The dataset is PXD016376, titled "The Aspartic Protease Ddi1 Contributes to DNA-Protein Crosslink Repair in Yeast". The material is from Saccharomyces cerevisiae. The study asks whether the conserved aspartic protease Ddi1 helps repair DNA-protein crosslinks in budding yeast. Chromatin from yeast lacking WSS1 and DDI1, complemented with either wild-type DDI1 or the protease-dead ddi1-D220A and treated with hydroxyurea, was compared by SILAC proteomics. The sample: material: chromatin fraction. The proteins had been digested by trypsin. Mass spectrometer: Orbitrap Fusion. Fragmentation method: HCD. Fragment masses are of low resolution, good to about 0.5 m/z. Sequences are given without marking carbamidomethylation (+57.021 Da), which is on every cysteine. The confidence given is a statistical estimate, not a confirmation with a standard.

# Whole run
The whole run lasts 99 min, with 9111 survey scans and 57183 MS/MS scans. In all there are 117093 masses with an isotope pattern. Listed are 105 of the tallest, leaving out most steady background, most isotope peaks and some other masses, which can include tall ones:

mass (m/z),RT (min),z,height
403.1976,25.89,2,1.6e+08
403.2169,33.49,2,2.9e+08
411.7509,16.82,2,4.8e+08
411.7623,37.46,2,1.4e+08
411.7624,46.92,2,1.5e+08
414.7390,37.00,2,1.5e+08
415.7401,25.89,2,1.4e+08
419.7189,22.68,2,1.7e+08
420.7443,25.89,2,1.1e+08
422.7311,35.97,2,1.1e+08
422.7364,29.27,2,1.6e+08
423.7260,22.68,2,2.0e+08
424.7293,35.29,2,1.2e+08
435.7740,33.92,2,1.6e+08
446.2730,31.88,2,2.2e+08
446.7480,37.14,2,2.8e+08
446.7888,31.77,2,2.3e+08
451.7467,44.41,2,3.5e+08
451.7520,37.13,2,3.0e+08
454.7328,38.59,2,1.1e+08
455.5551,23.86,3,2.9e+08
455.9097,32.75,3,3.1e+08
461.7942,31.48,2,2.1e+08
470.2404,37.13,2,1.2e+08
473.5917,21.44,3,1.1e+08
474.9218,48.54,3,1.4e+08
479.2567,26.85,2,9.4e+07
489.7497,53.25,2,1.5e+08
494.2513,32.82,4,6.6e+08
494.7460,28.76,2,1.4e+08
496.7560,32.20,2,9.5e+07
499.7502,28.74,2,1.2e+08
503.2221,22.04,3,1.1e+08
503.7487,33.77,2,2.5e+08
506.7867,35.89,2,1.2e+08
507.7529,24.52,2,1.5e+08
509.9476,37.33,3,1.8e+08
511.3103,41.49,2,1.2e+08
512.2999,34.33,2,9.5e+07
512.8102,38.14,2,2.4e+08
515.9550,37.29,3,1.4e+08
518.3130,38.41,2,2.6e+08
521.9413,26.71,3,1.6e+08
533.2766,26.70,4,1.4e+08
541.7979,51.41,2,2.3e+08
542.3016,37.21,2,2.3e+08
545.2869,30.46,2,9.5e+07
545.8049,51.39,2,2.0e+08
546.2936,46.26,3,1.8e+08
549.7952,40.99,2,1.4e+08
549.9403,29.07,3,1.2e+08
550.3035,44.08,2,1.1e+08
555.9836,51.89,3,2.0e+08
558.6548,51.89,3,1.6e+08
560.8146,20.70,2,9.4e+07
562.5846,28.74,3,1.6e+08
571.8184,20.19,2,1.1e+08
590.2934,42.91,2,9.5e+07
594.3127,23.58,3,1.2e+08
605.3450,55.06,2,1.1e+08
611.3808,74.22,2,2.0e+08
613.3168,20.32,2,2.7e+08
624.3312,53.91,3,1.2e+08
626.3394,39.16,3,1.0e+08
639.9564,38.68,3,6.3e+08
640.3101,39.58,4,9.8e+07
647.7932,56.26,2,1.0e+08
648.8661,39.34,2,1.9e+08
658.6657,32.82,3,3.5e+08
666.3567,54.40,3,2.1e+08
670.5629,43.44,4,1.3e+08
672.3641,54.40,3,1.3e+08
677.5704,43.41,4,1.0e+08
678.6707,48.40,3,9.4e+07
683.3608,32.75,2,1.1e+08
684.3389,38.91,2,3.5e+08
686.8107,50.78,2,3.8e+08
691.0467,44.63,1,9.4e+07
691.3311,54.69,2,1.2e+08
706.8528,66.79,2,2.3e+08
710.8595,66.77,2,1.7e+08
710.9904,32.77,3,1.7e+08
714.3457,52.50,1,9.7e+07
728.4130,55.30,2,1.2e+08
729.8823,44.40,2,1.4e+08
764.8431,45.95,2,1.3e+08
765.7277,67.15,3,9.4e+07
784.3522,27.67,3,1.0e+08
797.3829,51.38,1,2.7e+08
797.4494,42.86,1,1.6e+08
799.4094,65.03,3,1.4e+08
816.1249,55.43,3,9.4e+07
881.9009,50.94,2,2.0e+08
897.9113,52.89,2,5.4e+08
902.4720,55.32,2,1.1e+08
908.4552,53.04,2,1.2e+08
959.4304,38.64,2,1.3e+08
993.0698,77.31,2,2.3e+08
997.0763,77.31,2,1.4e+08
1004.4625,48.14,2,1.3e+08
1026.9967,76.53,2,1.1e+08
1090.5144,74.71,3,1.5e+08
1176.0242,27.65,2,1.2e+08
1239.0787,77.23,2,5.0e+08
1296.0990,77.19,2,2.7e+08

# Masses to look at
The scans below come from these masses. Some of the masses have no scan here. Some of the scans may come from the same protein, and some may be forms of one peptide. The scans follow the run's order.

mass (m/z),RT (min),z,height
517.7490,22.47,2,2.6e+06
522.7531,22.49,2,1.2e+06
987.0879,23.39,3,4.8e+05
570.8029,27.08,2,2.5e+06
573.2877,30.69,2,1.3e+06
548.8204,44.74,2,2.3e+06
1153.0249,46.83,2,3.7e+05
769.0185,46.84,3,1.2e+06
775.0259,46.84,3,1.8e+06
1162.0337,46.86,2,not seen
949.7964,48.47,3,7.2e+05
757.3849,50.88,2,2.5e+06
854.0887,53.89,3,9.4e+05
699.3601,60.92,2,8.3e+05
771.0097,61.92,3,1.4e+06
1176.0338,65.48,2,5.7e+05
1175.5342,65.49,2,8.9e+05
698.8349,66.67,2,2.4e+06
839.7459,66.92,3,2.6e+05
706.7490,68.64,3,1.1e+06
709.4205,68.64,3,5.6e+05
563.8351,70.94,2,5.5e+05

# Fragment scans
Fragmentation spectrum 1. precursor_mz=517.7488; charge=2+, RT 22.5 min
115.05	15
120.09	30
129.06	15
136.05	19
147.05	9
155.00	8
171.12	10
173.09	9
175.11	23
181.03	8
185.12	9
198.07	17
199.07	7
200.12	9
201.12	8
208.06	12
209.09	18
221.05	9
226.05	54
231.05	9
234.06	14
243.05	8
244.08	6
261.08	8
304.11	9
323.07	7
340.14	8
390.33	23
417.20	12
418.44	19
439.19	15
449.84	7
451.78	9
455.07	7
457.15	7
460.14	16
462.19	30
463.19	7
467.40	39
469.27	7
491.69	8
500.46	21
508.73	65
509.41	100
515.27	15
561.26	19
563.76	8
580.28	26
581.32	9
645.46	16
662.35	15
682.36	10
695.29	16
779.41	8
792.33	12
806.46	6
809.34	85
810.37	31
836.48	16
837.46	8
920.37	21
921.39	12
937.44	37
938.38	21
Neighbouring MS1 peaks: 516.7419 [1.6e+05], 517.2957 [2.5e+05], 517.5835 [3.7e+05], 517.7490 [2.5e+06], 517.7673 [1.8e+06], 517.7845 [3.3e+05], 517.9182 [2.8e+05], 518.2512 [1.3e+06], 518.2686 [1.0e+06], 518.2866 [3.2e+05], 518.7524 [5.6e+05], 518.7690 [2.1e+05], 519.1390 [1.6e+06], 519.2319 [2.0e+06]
Candidate: PQNDYIER (confidence 98%)
Protein: Ribosome biogenesis protein NSA2 (NSA2, P40078)
Peak identities: imm(Y) = 136.05 | y1 = 175.11 | a2 = 198.07 | b2-H2O = 208.06 | b2-NH3 = 209.09 | b2 = 226.05 | y2 = 304.11 | b3-NH3 = 323.07 | b3 = 340.14 | y3 = 417.20 | b4 = 455.07 | y7++ = 469.27 | precursor-H2O++ = 508.73 | y4 = 580.28 | y4 isotope = 581.32 | y5 = 695.29 | y6-NH3 = 792.33 | y6 = 809.34 | y6 isotope = 810.37 | y7-NH3 = 920.37 | y7-NH3 isotope = 921.39 | y7 = 937.44 | y7 isotope = 938.38

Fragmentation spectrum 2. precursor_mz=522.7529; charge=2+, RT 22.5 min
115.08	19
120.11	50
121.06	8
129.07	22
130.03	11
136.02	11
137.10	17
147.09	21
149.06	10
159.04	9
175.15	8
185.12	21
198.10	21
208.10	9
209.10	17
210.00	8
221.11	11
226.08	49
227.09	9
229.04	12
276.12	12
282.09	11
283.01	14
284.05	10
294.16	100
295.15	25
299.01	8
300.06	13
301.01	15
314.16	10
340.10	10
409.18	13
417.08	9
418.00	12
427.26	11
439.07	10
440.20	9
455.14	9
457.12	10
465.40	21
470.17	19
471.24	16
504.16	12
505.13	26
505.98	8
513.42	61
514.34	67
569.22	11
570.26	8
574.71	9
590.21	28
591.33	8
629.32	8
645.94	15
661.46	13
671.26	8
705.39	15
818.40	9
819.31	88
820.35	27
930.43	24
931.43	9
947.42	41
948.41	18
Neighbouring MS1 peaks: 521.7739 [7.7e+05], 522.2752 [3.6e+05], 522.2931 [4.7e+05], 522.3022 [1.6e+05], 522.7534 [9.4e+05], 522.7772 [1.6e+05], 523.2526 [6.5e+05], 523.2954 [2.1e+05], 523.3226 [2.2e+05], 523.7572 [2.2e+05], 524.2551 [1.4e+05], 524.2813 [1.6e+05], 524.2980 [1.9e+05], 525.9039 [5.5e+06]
Relative to scan 1, the neutral mass is about 10.01 Da heavier. Recurring here: that scan's b2, b3 and b4. Shifted by that mass: that scan's y1 to 185.12, y2 to 314.16, y3 to 427.26, y4 to 590.21, y5 to 705.39.
Candidate: PQNDYIER(+10) (confidence 99%)
Protein: Ribosome biogenesis protein NSA2 (NSA2, P40078)
Peak identities: imm(Y) = 136.02 | y1 = 185.12 | a2 = 198.10 | b2-H2O = 208.10 | b2-NH3 = 209.10 | b2 = 226.08 | y2 = 314.16 | b3 = 340.10 | y3-H2O = 409.18 | y3 = 427.26 | b4 = 455.14 | precursor-H2O++ = 513.42 | y4 = 590.21 | y4 isotope = 591.33 | y5 = 705.39 | y6 = 819.31 | y6 isotope = 820.35 | y7-NH3 = 930.43 | y7-NH3 isotope = 931.43 | y7 = 947.42 | y7 isotope = 948.41

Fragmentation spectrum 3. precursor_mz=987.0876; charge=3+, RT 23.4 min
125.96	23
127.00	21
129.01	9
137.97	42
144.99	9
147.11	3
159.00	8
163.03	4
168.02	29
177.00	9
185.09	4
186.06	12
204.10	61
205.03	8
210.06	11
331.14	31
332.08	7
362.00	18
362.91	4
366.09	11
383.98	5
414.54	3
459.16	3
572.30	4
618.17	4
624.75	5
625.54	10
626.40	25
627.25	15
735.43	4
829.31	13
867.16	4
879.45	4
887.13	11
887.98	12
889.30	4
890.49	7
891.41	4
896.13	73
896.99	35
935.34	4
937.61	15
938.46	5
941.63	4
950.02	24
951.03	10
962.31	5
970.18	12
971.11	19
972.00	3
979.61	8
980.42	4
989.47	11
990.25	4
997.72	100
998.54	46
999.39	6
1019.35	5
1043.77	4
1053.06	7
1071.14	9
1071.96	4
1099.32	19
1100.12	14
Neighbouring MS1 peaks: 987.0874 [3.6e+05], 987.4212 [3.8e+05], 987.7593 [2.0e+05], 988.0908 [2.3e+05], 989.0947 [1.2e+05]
Candidate: not identified

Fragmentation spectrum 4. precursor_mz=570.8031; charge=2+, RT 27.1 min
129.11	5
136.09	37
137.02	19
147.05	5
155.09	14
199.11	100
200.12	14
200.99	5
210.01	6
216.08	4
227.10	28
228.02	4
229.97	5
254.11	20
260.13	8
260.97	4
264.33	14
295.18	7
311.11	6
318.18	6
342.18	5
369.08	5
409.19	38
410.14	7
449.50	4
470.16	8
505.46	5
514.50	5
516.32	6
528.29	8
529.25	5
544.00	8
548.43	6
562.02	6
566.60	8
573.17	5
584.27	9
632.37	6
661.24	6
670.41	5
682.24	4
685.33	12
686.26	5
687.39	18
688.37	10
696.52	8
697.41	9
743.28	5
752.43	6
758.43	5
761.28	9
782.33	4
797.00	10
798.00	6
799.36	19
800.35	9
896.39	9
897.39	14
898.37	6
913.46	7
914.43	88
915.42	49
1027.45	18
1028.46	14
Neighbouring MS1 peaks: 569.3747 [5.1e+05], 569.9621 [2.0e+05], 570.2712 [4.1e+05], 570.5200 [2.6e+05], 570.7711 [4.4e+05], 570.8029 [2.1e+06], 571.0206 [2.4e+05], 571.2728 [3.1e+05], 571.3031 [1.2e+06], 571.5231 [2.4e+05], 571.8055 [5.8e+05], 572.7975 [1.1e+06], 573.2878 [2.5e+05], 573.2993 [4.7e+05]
Candidate: LLDNTNTDVK(+8) (confidence 99%)
Protein: Enhancer of translation termination 1 (ETT1, Q08421)
Peak identities: y1 = 155.09 | a2 = 199.11 | b2 = 227.10 | y2 = 254.11 | b3 = 342.18 | y3 = 369.08 | y4 = 470.16 | y5 = 584.27 | y6 = 685.33 | y6 isotope = 686.26 | y7-NH3 = 782.33 | y7 = 799.36 | y7 isotope = 800.35 | y8-H2O = 896.39 | y8-NH3 = 897.39 | y8-NH3 isotope = 898.37 | y8 = 914.43 | y8 isotope = 915.42 | y9 = 1027.45 | y9 isotope = 1028.46

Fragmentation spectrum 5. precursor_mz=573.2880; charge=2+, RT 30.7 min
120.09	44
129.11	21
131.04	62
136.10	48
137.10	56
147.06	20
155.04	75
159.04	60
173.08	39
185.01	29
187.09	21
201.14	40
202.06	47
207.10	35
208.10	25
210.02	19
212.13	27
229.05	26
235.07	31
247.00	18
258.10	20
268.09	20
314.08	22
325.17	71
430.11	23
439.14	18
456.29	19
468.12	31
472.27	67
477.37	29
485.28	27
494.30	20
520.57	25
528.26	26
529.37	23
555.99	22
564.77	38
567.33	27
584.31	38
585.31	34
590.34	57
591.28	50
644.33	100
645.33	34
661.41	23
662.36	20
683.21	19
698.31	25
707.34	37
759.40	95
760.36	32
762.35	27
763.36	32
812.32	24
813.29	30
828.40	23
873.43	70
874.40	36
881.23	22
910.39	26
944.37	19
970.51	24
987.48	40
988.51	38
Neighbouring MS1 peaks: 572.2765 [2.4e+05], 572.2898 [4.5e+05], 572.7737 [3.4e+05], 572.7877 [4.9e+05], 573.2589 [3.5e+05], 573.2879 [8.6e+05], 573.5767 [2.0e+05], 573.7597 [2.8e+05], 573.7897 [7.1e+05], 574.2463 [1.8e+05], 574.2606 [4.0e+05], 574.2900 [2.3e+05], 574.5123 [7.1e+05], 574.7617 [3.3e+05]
Candidate: ASNNDATFGIK(+8) (confidence 99%)
Protein: Glucose-signaling factor 2 (GSF2, Q04697)
Peak identities: imm(F) = 120.09 | a2 = 131.04 | y1-H2O = 137.10 | y1 = 155.04 | b2 = 159.04 | y2 = 268.09 | y3 = 325.17 | y4 = 472.27 | y9++ = 494.30 | y6 = 644.33 | y6 isotope = 645.33 | y7 = 759.40 | y7 isotope = 760.36 | y8 = 873.43 | y8 isotope = 874.40 | y9 = 987.48

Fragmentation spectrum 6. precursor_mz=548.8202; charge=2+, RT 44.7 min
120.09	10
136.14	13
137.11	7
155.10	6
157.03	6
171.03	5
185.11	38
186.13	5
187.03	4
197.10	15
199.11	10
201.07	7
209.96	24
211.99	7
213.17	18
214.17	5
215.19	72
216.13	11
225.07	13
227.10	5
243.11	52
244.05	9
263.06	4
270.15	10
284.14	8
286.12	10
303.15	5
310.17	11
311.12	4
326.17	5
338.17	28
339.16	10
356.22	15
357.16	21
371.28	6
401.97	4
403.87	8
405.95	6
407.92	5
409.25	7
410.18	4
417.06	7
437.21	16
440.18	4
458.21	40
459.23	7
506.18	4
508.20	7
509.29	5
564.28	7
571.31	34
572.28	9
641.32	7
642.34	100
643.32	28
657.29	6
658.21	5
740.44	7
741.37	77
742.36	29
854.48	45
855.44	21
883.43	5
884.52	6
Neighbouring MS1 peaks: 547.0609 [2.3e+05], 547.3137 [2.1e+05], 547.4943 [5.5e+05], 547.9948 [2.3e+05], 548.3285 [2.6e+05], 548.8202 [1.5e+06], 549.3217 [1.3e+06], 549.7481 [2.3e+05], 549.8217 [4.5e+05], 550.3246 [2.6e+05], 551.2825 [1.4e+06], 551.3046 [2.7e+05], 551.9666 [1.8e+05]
Candidate: ELIVAITSDK(+8) (confidence 99%)
Protein: ATP synthase subunit gamma, mitochondrial (ATP3, P38077)
Peak identities: y1 = 155.10 | a2 = 215.19 | b2-H2O = 225.07 | b2 = 243.11 | y2 = 270.15 | y5++ = 286.12 | b3-H2O = 338.17 | b3 = 356.22 | y3 = 357.16 | y7++ = 371.28 | b4-H2O = 437.21 | y4-H2O = 440.18 | y4 = 458.21 | y4 isotope = 459.23 | b5-H2O = 508.20 | y5 = 571.31 | y5 isotope = 572.28 | y6 = 642.34 | y6 isotope = 643.32 | b7 = 740.44 | y7 = 741.37 | y7 isotope = 742.36 | y8 = 854.48 | y8 isotope = 855.44

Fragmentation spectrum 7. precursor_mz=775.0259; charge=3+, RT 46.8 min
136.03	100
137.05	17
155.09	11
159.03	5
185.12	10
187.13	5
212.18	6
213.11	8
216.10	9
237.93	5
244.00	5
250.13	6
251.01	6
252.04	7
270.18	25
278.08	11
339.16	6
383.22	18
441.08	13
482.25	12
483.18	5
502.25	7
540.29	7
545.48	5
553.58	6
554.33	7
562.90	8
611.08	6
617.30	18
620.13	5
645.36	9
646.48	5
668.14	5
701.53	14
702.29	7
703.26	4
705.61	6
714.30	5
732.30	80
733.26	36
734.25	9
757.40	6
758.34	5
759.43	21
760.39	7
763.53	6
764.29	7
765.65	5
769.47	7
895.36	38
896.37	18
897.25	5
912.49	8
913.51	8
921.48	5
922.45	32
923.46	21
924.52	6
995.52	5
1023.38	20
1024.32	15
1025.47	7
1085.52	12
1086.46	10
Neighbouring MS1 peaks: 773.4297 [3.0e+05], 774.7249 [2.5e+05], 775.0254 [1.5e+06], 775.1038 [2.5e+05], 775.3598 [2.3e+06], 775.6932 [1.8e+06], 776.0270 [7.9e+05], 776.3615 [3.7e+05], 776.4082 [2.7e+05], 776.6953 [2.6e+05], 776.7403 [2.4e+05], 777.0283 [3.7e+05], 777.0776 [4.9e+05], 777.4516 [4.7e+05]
Candidate: R(+10)ATYDDYQTNYYNYVIDK(+8) (confidence 99%)
Protein: Glucose-signaling factor 2 (GSF2, Q04697)
Peak identities: imm(Y) = 136.03 | y1 = 155.09 | y2 = 270.18 | b3 = 339.16 | y3 = 383.22 | y4 = 482.25 | y4 isotope = 483.18 | b4 = 502.25 | b9++ = 562.90 | b5 = 617.30 | y5 = 645.36 | y5 isotope = 646.48 | b11++ = 701.53 | b6-H2O = 714.30 | b6 = 732.30 | b6 isotope = 733.26 | y6 = 759.43 | y6 isotope = 760.39 | b7 = 895.36 | b7 isotope = 896.37 | b14-H2O++ = 912.49 | b14++ = 921.48 | y7 = 922.45 | y7 isotope = 923.46 | b8 = 1023.38 | b8 isotope = 1024.32 | y8 = 1085.52

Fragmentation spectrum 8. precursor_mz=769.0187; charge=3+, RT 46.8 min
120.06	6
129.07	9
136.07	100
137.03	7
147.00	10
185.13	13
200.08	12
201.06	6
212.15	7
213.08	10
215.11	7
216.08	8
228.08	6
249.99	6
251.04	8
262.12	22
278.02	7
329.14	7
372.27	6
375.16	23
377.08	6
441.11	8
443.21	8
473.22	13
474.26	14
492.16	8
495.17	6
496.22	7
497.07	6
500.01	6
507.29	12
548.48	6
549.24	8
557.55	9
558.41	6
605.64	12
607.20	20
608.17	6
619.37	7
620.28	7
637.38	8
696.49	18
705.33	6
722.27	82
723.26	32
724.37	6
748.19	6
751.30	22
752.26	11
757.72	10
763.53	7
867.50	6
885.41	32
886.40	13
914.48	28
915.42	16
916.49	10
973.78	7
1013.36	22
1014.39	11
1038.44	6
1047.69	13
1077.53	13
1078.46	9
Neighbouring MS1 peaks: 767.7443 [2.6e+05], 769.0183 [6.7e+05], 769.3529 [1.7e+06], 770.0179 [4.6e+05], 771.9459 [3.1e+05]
Candidate: RATYDDYQTNYYNYVIDK (confidence 99%)
Protein: Glucose-signaling factor 2 (GSF2, Q04697)
Peak identities: a1 or y1-H2O = 129.07 | imm(Y) = 136.07 | y1 = 147.00 | a2 = 200.08 | b2 = 228.08 | y2 = 262.12 | b3 = 329.14 | y3 = 375.16 | b7++ = 443.21 | y4 = 474.26 | b4 = 492.16 | b8++ = 507.29 | b5 = 607.20 | b5 isotope = 608.17 | y5-H2O = 619.37 | y5 = 637.38 | b11++ = 696.49 | b6-NH3 = 705.33 | b6 = 722.27 | b6 isotope = 723.26 | y6 = 751.30 | y6 isotope = 752.26 | b7 = 885.41 | b7 isotope = 886.40 | y7 = 914.48 | y7 isotope = 915.42 | b8 = 1013.36 | b8 isotope = 1014.39 | y8 = 1077.53 | y8 isotope = 1078.46

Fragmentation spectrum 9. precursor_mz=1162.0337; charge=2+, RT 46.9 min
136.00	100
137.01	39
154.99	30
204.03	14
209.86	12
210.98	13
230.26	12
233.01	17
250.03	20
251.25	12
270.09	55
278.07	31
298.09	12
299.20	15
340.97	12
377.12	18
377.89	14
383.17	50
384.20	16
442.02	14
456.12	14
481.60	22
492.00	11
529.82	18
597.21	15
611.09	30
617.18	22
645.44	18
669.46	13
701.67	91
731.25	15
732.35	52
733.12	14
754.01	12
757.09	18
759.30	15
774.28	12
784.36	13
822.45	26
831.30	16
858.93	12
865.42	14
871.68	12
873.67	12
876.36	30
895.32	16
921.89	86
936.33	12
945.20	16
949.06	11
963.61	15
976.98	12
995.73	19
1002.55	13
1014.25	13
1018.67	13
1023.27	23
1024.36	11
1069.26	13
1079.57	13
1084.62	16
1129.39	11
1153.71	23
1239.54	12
Same neutral mass as scan 7, at another charge and at about the same time. Shared peaks include scan 7's b7, b8, b11++, y1, y2, y3, y5 and y6.
Candidate: R(+10)ATYDDYQTNYYNYVIDK(+8) (confidence 99%)
Protein: Glucose-signaling factor 2 (GSF2, Q04697)
Peak identities: imm(Y) = 136.00 | y1 = 154.99 | y2 = 270.09 | y3 = 383.17 | y3 isotope = 384.20 | b5 = 617.18 | y5 = 645.44 | b11++ = 701.67 | b6 = 732.35 | y6 = 759.30 | b7 = 895.32 | b8 = 1023.27 | b8 isotope = 1024.36

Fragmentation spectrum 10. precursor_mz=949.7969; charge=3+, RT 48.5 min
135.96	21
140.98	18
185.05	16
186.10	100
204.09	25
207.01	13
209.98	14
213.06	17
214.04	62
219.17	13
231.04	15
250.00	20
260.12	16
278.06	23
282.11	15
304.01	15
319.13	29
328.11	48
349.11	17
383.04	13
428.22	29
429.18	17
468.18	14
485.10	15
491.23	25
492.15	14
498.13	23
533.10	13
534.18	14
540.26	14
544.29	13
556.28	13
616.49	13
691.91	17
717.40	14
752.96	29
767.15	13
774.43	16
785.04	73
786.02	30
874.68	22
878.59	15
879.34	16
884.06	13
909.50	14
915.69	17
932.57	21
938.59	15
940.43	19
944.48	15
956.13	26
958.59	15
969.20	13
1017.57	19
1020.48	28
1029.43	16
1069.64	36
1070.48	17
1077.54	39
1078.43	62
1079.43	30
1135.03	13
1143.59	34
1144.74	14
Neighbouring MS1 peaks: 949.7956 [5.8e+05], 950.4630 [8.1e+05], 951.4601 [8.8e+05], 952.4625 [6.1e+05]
Candidate: NVNYAFVEYHQSHDANIALQTLN(deam)GK (confidence 98%)
Protein: Nuclear and cytoplasmic polyadenylated RNA-binding protein PUB1 (PUB1, P32588)
Peak identities: imm(Y) = 135.96 | a2 or y2-H2O = 186.10 | y2 = 204.09 | b2 = 214.04 | y3 = 319.13 | b3 = 328.11 | b4 = 491.23 | y5 = 533.10 | a5 = 534.18 | y7 = 774.43 | y16++ = 874.68 | y17++ = 956.13 | y9 = 958.59 | y18++ = 1020.48 | y11 = 1143.59 | y11 isotope = 1144.74

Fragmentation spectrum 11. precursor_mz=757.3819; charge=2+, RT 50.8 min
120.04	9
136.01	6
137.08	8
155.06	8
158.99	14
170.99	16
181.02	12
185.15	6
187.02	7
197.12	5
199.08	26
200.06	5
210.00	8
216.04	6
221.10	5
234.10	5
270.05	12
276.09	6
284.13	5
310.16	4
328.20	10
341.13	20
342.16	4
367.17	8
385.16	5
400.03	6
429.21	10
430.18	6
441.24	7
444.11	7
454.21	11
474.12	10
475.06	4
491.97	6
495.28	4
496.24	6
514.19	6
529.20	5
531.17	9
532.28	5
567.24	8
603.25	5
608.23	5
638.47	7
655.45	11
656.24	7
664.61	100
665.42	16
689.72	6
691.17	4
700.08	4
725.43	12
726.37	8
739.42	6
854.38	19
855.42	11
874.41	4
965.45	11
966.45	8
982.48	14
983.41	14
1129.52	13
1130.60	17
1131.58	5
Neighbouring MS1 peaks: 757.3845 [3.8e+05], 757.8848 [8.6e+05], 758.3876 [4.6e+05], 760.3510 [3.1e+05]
Candidate: DAPTFQESALIADK(+8) (confidence 99%)
Protein: ATP synthase subunit gamma, mitochondrial (ATP3, P38077)
Peak identities: imm(F) = 120.04 | y1-H2O = 137.08 | y1 = 155.06 | a2 = 158.99 | b2 = 187.02 | y2 = 270.05 | b3 = 284.13 | y3 = 341.13 | b4-H2O = 367.17 | b4 = 385.16 | y4 = 454.21 | b5-H2O = 514.19 | y5 = 567.24 | y6 = 638.47 | y12-H2O++ = 655.45 | y12++ = 664.61 | y7 = 725.43 | y8 = 854.38 | y8 isotope = 855.42 | y9-NH3 = 965.45 | y9-NH3 isotope = 966.45 | y9 = 982.48 | y10 = 1129.52

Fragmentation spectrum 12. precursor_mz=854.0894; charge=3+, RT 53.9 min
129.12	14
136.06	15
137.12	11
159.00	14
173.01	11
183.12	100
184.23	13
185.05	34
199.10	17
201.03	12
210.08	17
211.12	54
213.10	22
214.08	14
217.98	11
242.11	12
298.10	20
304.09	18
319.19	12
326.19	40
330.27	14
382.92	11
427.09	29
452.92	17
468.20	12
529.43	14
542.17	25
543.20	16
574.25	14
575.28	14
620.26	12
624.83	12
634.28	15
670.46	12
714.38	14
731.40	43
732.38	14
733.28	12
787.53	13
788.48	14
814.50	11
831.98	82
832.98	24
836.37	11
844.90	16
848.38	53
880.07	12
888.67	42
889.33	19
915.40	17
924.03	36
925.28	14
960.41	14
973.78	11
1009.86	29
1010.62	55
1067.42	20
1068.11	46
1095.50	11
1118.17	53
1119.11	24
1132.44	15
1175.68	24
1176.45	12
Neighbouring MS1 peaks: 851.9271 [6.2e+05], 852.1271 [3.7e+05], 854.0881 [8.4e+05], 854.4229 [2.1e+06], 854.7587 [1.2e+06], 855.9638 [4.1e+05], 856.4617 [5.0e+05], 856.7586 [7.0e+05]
Candidate: PLDTDGDALPTYLLDREQNNTAK (confidence 99%)
Protein: Ribosome biogenesis protein NSA2 (NSA2, P40078)
Peak identities: y1-H2O = 129.12 | imm(Y) = 136.06 | a2 = 183.12 | y2-NH3 = 201.03 | b2 = 211.12 | y2 = 217.98 | a3 = 298.10 | y3 = 319.19 | b3 = 326.19 | b4 = 427.09 | b5 = 542.17 | b7 = 714.38 | y14++ = 831.98 | precursor-H2O+++ = 848.38 | y15++ = 888.67 | y16++ = 924.03 | y8 = 960.41 | y18++ = 1009.86 | y19++ = 1067.42 | y20++ = 1118.17 | y21++ = 1175.68

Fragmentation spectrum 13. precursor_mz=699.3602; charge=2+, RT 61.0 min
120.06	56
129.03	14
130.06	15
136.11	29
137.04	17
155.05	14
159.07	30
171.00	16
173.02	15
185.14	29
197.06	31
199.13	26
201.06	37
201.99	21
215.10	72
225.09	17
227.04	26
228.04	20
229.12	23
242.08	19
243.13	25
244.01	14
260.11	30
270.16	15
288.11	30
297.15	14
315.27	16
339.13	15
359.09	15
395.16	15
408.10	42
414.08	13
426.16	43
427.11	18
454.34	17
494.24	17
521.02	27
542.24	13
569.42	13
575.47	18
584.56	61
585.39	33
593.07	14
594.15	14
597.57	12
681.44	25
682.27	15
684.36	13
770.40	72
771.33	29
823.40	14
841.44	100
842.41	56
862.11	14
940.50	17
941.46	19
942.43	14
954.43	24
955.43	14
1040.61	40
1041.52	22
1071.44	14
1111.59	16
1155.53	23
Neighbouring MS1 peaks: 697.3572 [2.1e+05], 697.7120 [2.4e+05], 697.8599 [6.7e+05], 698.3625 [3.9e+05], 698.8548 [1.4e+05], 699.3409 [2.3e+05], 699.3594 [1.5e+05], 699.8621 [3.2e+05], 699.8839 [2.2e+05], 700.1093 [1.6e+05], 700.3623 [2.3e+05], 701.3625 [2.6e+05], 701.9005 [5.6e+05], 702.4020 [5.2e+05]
Candidate: EINSIAPMFFTK (confidence 99%)
Protein: Zinc-regulated GTPase metalloprotein activator 1 (ZNG1, P53729)
Peak identities: imm(F) = 120.06 | y1-H2O = 129.03 | y1-NH3 = 130.06 | a2 = 215.10 | b2-H2O = 225.09 | b2 = 243.13 | b3-H2O = 339.13 | y3 = 395.16 | b4-H2O = 426.16 | y4 = 542.24 | y6 = 770.40 | y6 isotope = 771.33 | y7-H2O = 823.40 | y7 = 841.44 | y7 isotope = 842.41 | y8 = 954.43 | y8 isotope = 955.43 | y10 = 1155.53

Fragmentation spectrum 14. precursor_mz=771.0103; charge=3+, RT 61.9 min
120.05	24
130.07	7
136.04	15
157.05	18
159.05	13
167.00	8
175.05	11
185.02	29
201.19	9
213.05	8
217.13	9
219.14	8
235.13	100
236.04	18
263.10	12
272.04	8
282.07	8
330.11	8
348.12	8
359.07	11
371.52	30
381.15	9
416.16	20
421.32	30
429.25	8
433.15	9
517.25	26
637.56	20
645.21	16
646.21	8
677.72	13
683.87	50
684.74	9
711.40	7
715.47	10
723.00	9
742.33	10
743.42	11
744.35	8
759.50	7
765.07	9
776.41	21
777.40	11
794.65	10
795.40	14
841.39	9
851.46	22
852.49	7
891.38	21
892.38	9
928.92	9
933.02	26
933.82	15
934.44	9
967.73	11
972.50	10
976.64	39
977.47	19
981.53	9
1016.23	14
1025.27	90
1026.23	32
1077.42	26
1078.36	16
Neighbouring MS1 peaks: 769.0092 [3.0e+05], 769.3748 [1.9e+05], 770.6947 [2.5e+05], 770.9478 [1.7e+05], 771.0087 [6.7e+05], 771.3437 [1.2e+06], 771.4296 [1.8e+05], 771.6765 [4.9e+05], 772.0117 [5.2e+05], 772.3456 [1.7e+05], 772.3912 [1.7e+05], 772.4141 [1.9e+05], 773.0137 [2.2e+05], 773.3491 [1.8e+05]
Candidate: DFPSYLSGHVMWDMQTGSSR(+10) (confidence 99%)
Protein: Nuclear and cytoplasmic polyadenylated RNA-binding protein PUB1 (PUB1, P32588)
Peak identities: imm(F) = 120.05 | imm(Y) = 136.04 | imm(W) = 159.05 | y1-H2O = 167.00 | y1 = 185.02 | a2 = 235.13 | b2 = 263.10 | y2 = 272.04 | y3 = 359.07 | y4 = 416.16 | y5 = 517.25 | y6 = 645.21 | y6 isotope = 646.21 | y18+++ = 683.87 | y12++ = 723.00 | b13-H2O++ = 759.50 | precursor-H2O+++ = 765.07 | y7 = 776.41 | y7 isotope = 777.40 | y15++ = 851.46 | y8 = 891.38 | y8 isotope = 892.38 | y16++ = 933.02 | y17++ = 976.64 | y18++ = 1025.27 | y9 = 1077.42 | y9 isotope = 1078.36

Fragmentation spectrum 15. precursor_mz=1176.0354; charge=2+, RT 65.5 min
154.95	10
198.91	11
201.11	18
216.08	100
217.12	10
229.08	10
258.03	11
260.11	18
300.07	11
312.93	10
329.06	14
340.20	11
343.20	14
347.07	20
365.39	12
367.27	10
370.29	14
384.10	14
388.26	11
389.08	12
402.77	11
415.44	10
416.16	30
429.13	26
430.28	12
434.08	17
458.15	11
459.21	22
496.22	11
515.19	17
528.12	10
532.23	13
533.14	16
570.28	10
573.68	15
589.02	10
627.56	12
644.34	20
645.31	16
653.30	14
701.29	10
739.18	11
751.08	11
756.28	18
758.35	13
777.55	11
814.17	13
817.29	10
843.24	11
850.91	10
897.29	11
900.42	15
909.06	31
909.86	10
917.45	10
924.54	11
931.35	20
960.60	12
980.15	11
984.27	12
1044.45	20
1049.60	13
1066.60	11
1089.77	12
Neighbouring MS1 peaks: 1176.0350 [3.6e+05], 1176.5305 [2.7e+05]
Candidate: SQMSVELDDDADLDDELAQLK at M+1 (confidence 99%)
Protein: Enhancer of translation termination 1 (ETT1, Q08421)
Peak identities: b2-NH3 = 198.91 | b2 = 216.08 | y2 = 260.11 | b3-H2O = 329.06 | b3 = 347.07 | y3 = 388.26 | b4-H2O = 416.16 | b4 = 434.08 | y4 = 459.21 | b5-H2O = 515.19 | b5 = 533.14 | y6 = 701.29 | b7-NH3 = 758.35 | y16++ = 909.06 | y8 = 931.35 | y9 = 1044.45

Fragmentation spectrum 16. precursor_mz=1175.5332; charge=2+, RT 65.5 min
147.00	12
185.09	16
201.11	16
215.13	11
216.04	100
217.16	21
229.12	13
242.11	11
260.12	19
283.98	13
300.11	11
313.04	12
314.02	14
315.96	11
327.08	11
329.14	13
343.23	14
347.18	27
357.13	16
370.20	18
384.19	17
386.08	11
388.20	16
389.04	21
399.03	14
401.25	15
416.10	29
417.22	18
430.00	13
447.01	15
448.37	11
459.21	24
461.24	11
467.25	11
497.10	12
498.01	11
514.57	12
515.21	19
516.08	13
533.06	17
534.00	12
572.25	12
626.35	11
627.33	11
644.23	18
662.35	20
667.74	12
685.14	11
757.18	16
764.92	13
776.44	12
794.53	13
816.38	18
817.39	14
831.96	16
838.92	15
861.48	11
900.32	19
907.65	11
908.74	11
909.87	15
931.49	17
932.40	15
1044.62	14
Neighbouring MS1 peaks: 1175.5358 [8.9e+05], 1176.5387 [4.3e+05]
Candidate: SQMSVELDDDADLDDELAQLK (confidence 99%)
Protein: Enhancer of translation termination 1 (ETT1, Q08421)
Peak identities: y1 = 147.00 | b2 = 216.04 | y2-H2O = 242.11 | y2 = 260.12 | b3-H2O = 329.14 | b3 = 347.18 | y3-H2O = 370.20 | y3 = 388.20 | b4-H2O = 416.10 | y4 = 459.21 | b5-H2O = 515.21 | b5 = 533.06 | y5 = 572.25 | b6-H2O = 644.23 | b6 = 662.35 | y7 = 816.38 | y8 = 931.49 | y9 = 1044.62

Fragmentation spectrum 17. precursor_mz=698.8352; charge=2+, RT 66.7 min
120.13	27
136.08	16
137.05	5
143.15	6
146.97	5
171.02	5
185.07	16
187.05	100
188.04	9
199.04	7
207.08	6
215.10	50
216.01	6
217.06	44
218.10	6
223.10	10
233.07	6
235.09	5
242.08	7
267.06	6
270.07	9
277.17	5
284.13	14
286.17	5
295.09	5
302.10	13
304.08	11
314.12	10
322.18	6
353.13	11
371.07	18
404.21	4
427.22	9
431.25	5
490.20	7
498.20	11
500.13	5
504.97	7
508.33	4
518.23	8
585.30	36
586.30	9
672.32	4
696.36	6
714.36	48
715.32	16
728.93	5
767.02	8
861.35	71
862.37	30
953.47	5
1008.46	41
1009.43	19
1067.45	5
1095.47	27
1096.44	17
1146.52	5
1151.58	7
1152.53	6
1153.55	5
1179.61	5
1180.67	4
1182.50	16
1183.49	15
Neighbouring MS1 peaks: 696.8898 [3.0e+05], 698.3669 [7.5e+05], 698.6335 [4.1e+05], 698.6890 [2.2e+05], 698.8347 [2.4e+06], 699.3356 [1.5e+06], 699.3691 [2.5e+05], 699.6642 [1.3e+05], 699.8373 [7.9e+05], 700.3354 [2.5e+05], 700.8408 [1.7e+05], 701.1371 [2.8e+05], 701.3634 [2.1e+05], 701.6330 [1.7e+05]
Candidate: DVSSFFESAIER(+10) (confidence 99%)
Protein: Enhancer of translation termination 1 (ETT1, Q08421)
Peak identities: imm(F) = 120.13 | y1 = 185.07 | a2 = 187.05 | b2 = 215.10 | b3-H2O = 284.13 | b3 = 302.10 | y2 = 314.12 | b4-H2O = 371.07 | y3 = 427.22 | y7++ = 431.25 | y4 = 498.20 | a5 = 508.33 | b5-H2O = 518.23 | y5 = 585.30 | y5 isotope = 586.30 | y6-H2O = 696.36 | y6 = 714.36 | y6 isotope = 715.32 | y7 = 861.35 | y7 isotope = 862.37 | y8 = 1008.46 | y8 isotope = 1009.43 | y9 = 1095.47 | y9 isotope = 1096.44 | y10 = 1182.50

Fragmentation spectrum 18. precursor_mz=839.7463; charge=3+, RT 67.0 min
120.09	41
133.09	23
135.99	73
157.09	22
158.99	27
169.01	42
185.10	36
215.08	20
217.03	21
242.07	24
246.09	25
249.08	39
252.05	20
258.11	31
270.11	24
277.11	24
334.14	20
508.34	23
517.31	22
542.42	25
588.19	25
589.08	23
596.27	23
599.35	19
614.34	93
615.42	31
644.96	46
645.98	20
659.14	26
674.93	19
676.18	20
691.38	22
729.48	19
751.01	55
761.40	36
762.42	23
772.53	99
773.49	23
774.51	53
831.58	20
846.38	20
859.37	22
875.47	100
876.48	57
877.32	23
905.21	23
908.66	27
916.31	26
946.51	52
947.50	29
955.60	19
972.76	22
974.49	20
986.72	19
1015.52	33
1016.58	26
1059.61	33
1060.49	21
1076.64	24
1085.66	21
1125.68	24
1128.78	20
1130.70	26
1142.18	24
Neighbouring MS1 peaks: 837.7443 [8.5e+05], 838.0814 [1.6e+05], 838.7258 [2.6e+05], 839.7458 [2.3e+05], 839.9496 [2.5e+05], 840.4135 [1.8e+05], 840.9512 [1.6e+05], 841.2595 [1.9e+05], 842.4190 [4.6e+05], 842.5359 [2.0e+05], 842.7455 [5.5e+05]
Candidate: YDTHEQAAVCIVALANFPFQGR(+10) (confidence 99%)
Protein: Nuclear and cytoplasmic polyadenylated RNA-binding protein PUB1 (PUB1, P32588)
Peak identities: imm(F) = 120.09 | imm(Y) = 135.99 | y1 = 185.10 | y2 = 242.07 | b9++ = 508.34 | y4 = 517.31 | b10++ = 588.19 | y5 = 614.34 | b11++ = 644.96 | y6 = 761.40 | y6 isotope = 762.42 | y7 = 875.47 | y7 isotope = 876.48 | b8 = 916.31 | y8 = 946.51 | y8 isotope = 947.50 | b9 = 1015.52 | b9 isotope = 1016.58 | y9 = 1059.61 | y9 isotope = 1060.49 | y10 = 1130.70

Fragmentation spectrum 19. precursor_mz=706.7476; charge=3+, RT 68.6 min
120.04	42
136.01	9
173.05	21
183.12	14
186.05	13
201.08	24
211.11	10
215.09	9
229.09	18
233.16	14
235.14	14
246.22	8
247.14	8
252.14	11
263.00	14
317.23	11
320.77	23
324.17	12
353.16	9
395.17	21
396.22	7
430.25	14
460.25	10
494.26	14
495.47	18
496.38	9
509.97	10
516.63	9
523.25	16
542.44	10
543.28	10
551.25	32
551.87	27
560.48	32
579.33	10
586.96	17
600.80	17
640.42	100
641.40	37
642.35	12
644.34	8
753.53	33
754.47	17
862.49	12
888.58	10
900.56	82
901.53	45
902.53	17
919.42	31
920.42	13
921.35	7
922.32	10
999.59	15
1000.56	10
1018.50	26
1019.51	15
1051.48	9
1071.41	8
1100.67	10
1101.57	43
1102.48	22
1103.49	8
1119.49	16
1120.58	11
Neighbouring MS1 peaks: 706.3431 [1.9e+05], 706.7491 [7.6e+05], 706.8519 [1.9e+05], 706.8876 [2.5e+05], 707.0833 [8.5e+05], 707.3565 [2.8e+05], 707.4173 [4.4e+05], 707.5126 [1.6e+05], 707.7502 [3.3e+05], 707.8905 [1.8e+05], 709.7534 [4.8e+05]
Candidate: ANVTHPELGVTVFLPILAVK (confidence 99%)
Protein: Ribosome biogenesis protein NSA2 (NSA2, P40078)
Peak identities: imm(F) = 120.04 | b2 = 186.05 | y2-NH3 = 229.09 | y2 = 246.22 | y3 = 317.23 | y6++ = 320.77 | y4 = 430.25 | b9++ = 460.25 | b10++ = 509.97 | b5 = 523.25 | y10++ or b11-H2O++ = 551.25 | b11++ = 560.48 | b12-H2O++ or y11++ = 600.80 | y6 = 640.42 | y6 isotope = 641.40 | y7 = 753.53 | y7 isotope = 754.47 | b8 = 862.49 | y8 = 900.56 | b9 = 919.42 | b9 isotope = 920.42 | y9 = 999.59 | y9 isotope = 1000.56 | b10 = 1018.50 | b10 isotope = 1019.51 | y10 = 1100.67 | b11-H2O = 1101.57 | b11-H2O isotope = 1102.48 | b11 = 1119.49 | b11 isotope = 1120.58

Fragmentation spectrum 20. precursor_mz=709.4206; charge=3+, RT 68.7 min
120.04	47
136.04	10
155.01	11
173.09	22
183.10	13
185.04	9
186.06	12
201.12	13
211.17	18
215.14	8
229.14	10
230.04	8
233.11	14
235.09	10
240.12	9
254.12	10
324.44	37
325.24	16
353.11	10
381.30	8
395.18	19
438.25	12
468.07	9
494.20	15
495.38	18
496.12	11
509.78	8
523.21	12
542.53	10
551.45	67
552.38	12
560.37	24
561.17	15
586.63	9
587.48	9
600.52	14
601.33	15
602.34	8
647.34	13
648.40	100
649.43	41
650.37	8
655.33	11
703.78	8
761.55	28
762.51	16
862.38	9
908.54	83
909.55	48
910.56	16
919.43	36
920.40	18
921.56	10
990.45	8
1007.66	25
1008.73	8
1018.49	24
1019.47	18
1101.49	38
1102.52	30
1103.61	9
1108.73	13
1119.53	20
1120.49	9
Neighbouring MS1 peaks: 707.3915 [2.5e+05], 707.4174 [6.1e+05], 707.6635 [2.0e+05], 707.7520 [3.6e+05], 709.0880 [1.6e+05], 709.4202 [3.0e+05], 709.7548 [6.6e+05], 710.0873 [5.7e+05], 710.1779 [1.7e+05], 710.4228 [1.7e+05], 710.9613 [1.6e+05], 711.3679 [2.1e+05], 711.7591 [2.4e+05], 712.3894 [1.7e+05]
Against scan 19, this peptide measures about 8.02 Da heavier. Recurring here: that scan's b2, b5, b8, b9, b10, b10++, b11 and b11++. Shifted by that mass: that scan's y2 to 254.12, y3 to 325.24, y4 to 438.25, y6 to 648.40, y7 to 761.55.
Candidate: ANVTHPELGVTVFLPILAVK(+8) (confidence 99%)
Protein: Ribosome biogenesis protein NSA2 (NSA2, P40078)
Peak identities: imm(F) = 120.04 | y1 = 155.01 | b2 = 186.06 | y2 = 254.12 | y3 = 325.24 | y7++ = 381.30 | y4 = 438.25 | b10++ = 509.78 | b5 = 523.21 | y5 = 551.45 | y5 isotope = 552.38 | b11++ = 560.37 | y6 = 648.40 | y6 isotope = 649.43 | precursor-H2O+++ = 703.78 | y7 = 761.55 | y7 isotope = 762.51 | b8 = 862.38 | y8 = 908.54 | y8 isotope = 909.55 | b9 = 919.43 | b9 isotope = 920.40 | y9 = 1007.66 | y9 isotope = 1008.73 | b10 = 1018.49 | b10 isotope = 1019.47 | b11-H2O = 1101.49 | b11-H2O isotope = 1102.52 | y10 = 1108.73 | b11 = 1119.53 | b11 isotope = 1120.49

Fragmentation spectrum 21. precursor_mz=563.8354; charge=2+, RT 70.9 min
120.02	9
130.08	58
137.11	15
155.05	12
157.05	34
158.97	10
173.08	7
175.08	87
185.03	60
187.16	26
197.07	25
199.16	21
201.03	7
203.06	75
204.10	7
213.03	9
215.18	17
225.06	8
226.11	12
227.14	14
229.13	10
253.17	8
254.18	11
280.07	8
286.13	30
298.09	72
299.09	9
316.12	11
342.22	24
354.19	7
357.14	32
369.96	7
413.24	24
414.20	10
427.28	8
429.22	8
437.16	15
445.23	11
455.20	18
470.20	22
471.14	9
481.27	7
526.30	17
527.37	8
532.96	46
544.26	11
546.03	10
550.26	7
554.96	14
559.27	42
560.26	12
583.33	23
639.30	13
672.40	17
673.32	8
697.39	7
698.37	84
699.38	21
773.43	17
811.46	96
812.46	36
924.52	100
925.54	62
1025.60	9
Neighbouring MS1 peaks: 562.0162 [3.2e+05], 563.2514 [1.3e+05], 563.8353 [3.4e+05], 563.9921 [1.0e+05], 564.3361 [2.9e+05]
Candidate: TTLLDILAMK(+8) (confidence 99%)
Protein: Probable ATP-dependent permease (ADP1, P25371)
Peak identities: y1-H2O = 137.11 | y1 = 155.05 | a2 = 175.08 | b2-H2O = 185.03 | b2 = 203.06 | y2 = 286.13 | b3-H2O = 298.09 | b3 = 316.12 | y3 = 357.14 | b4 = 429.22 | y4 = 470.20 | y4 isotope = 471.14 | b5-H2O = 526.30 | b5 = 544.26 | precursor-H2O++ = 554.96 | y5 = 583.33 | b6-H2O = 639.30 | y6 = 698.37 | y6 isotope = 699.38 | y7 = 811.46 | y7 isotope = 812.46 | y8 = 924.52 | y8 isotope = 925.54 | y9 = 1025.60

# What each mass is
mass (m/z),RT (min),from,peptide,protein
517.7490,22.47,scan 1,PQNDYIER,NSA2
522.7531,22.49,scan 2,PQNDYIER(+10),NSA2
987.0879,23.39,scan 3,no label,-
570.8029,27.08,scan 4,LLDNTNTDVK(+8),ETT1
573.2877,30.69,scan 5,ASNNDATFGIK(+8),GSF2
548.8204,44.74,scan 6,ELIVAITSDK(+8),ATP3
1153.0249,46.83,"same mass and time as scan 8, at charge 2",RATYDDYQTNYYNYVIDK,GSF2
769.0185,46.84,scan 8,RATYDDYQTNYYNYVIDK,GSF2
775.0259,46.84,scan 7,R(+10)ATYDDYQTNYYNYVIDK(+8),GSF2
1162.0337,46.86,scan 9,R(+10)ATYDDYQTNYYNYVIDK(+8),GSF2
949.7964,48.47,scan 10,NVNYAFVEYHQSHDANIALQTLN(deam)GK,PUB1
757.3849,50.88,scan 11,DAPTFQESALIADK(+8),ATP3
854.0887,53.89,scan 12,PLDTDGDALPTYLLDREQNNTAK,NSA2
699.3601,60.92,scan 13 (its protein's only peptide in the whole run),EINSIAPMFFTK,ZNG1 (rests on one peptide)
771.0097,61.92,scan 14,DFPSYLSGHVMWDMQTGSSR(+10),PUB1
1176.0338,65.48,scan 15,SQMSVELDDDADLDDELAQLK at M+1,ETT1
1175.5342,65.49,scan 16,SQMSVELDDDADLDDELAQLK,ETT1
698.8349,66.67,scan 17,DVSSFFESAIER(+10),ETT1
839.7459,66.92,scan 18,YDTHEQAAVCIVALANFPFQGR(+10),PUB1
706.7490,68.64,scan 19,ANVTHPELGVTVFLPILAVK,NSA2
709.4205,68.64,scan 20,ANVTHPELGVTVFLPILAVK(+8),NSA2
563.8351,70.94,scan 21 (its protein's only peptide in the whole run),TTLLDILAMK(+8),ADP1 (rests on one peptide)

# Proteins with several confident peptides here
- Scans 1, 2, 12, 19 and 20: 3 peptides of Ribosome biogenesis protein NSA2 (NSA2, P40078). These scans cover residues 2-9, 79-101 and 182-201 of its 261 residues.
- Scans 4, 15, 16 and 17: 3 peptides of Enhancer of translation termination 1 (ETT1, Q08421). These scans cover residues 38-58, 132-143 and 278-287 of its 412 residues.
- Scans 5, 7, 8 and 9: 2 peptides of Glucose-signaling factor 2 (GSF2, Q04697). These scans cover residues 253-270 and 385-395 of its 403 residues.
- Scans 6 and 11: 2 peptides of ATP synthase subunit gamma, mitochondrial (ATP3, P38077). These scans cover residues 105-114 and 169-182 of its 311 residues.
- Scans 10, 14 and 18: 3 peptides of Nuclear and cytoplasmic polyadenylated RNA-binding protein PUB1 (PUB1, P32588). These scans cover residues 114-138, 184-203 and 383-404 of its 453 residues.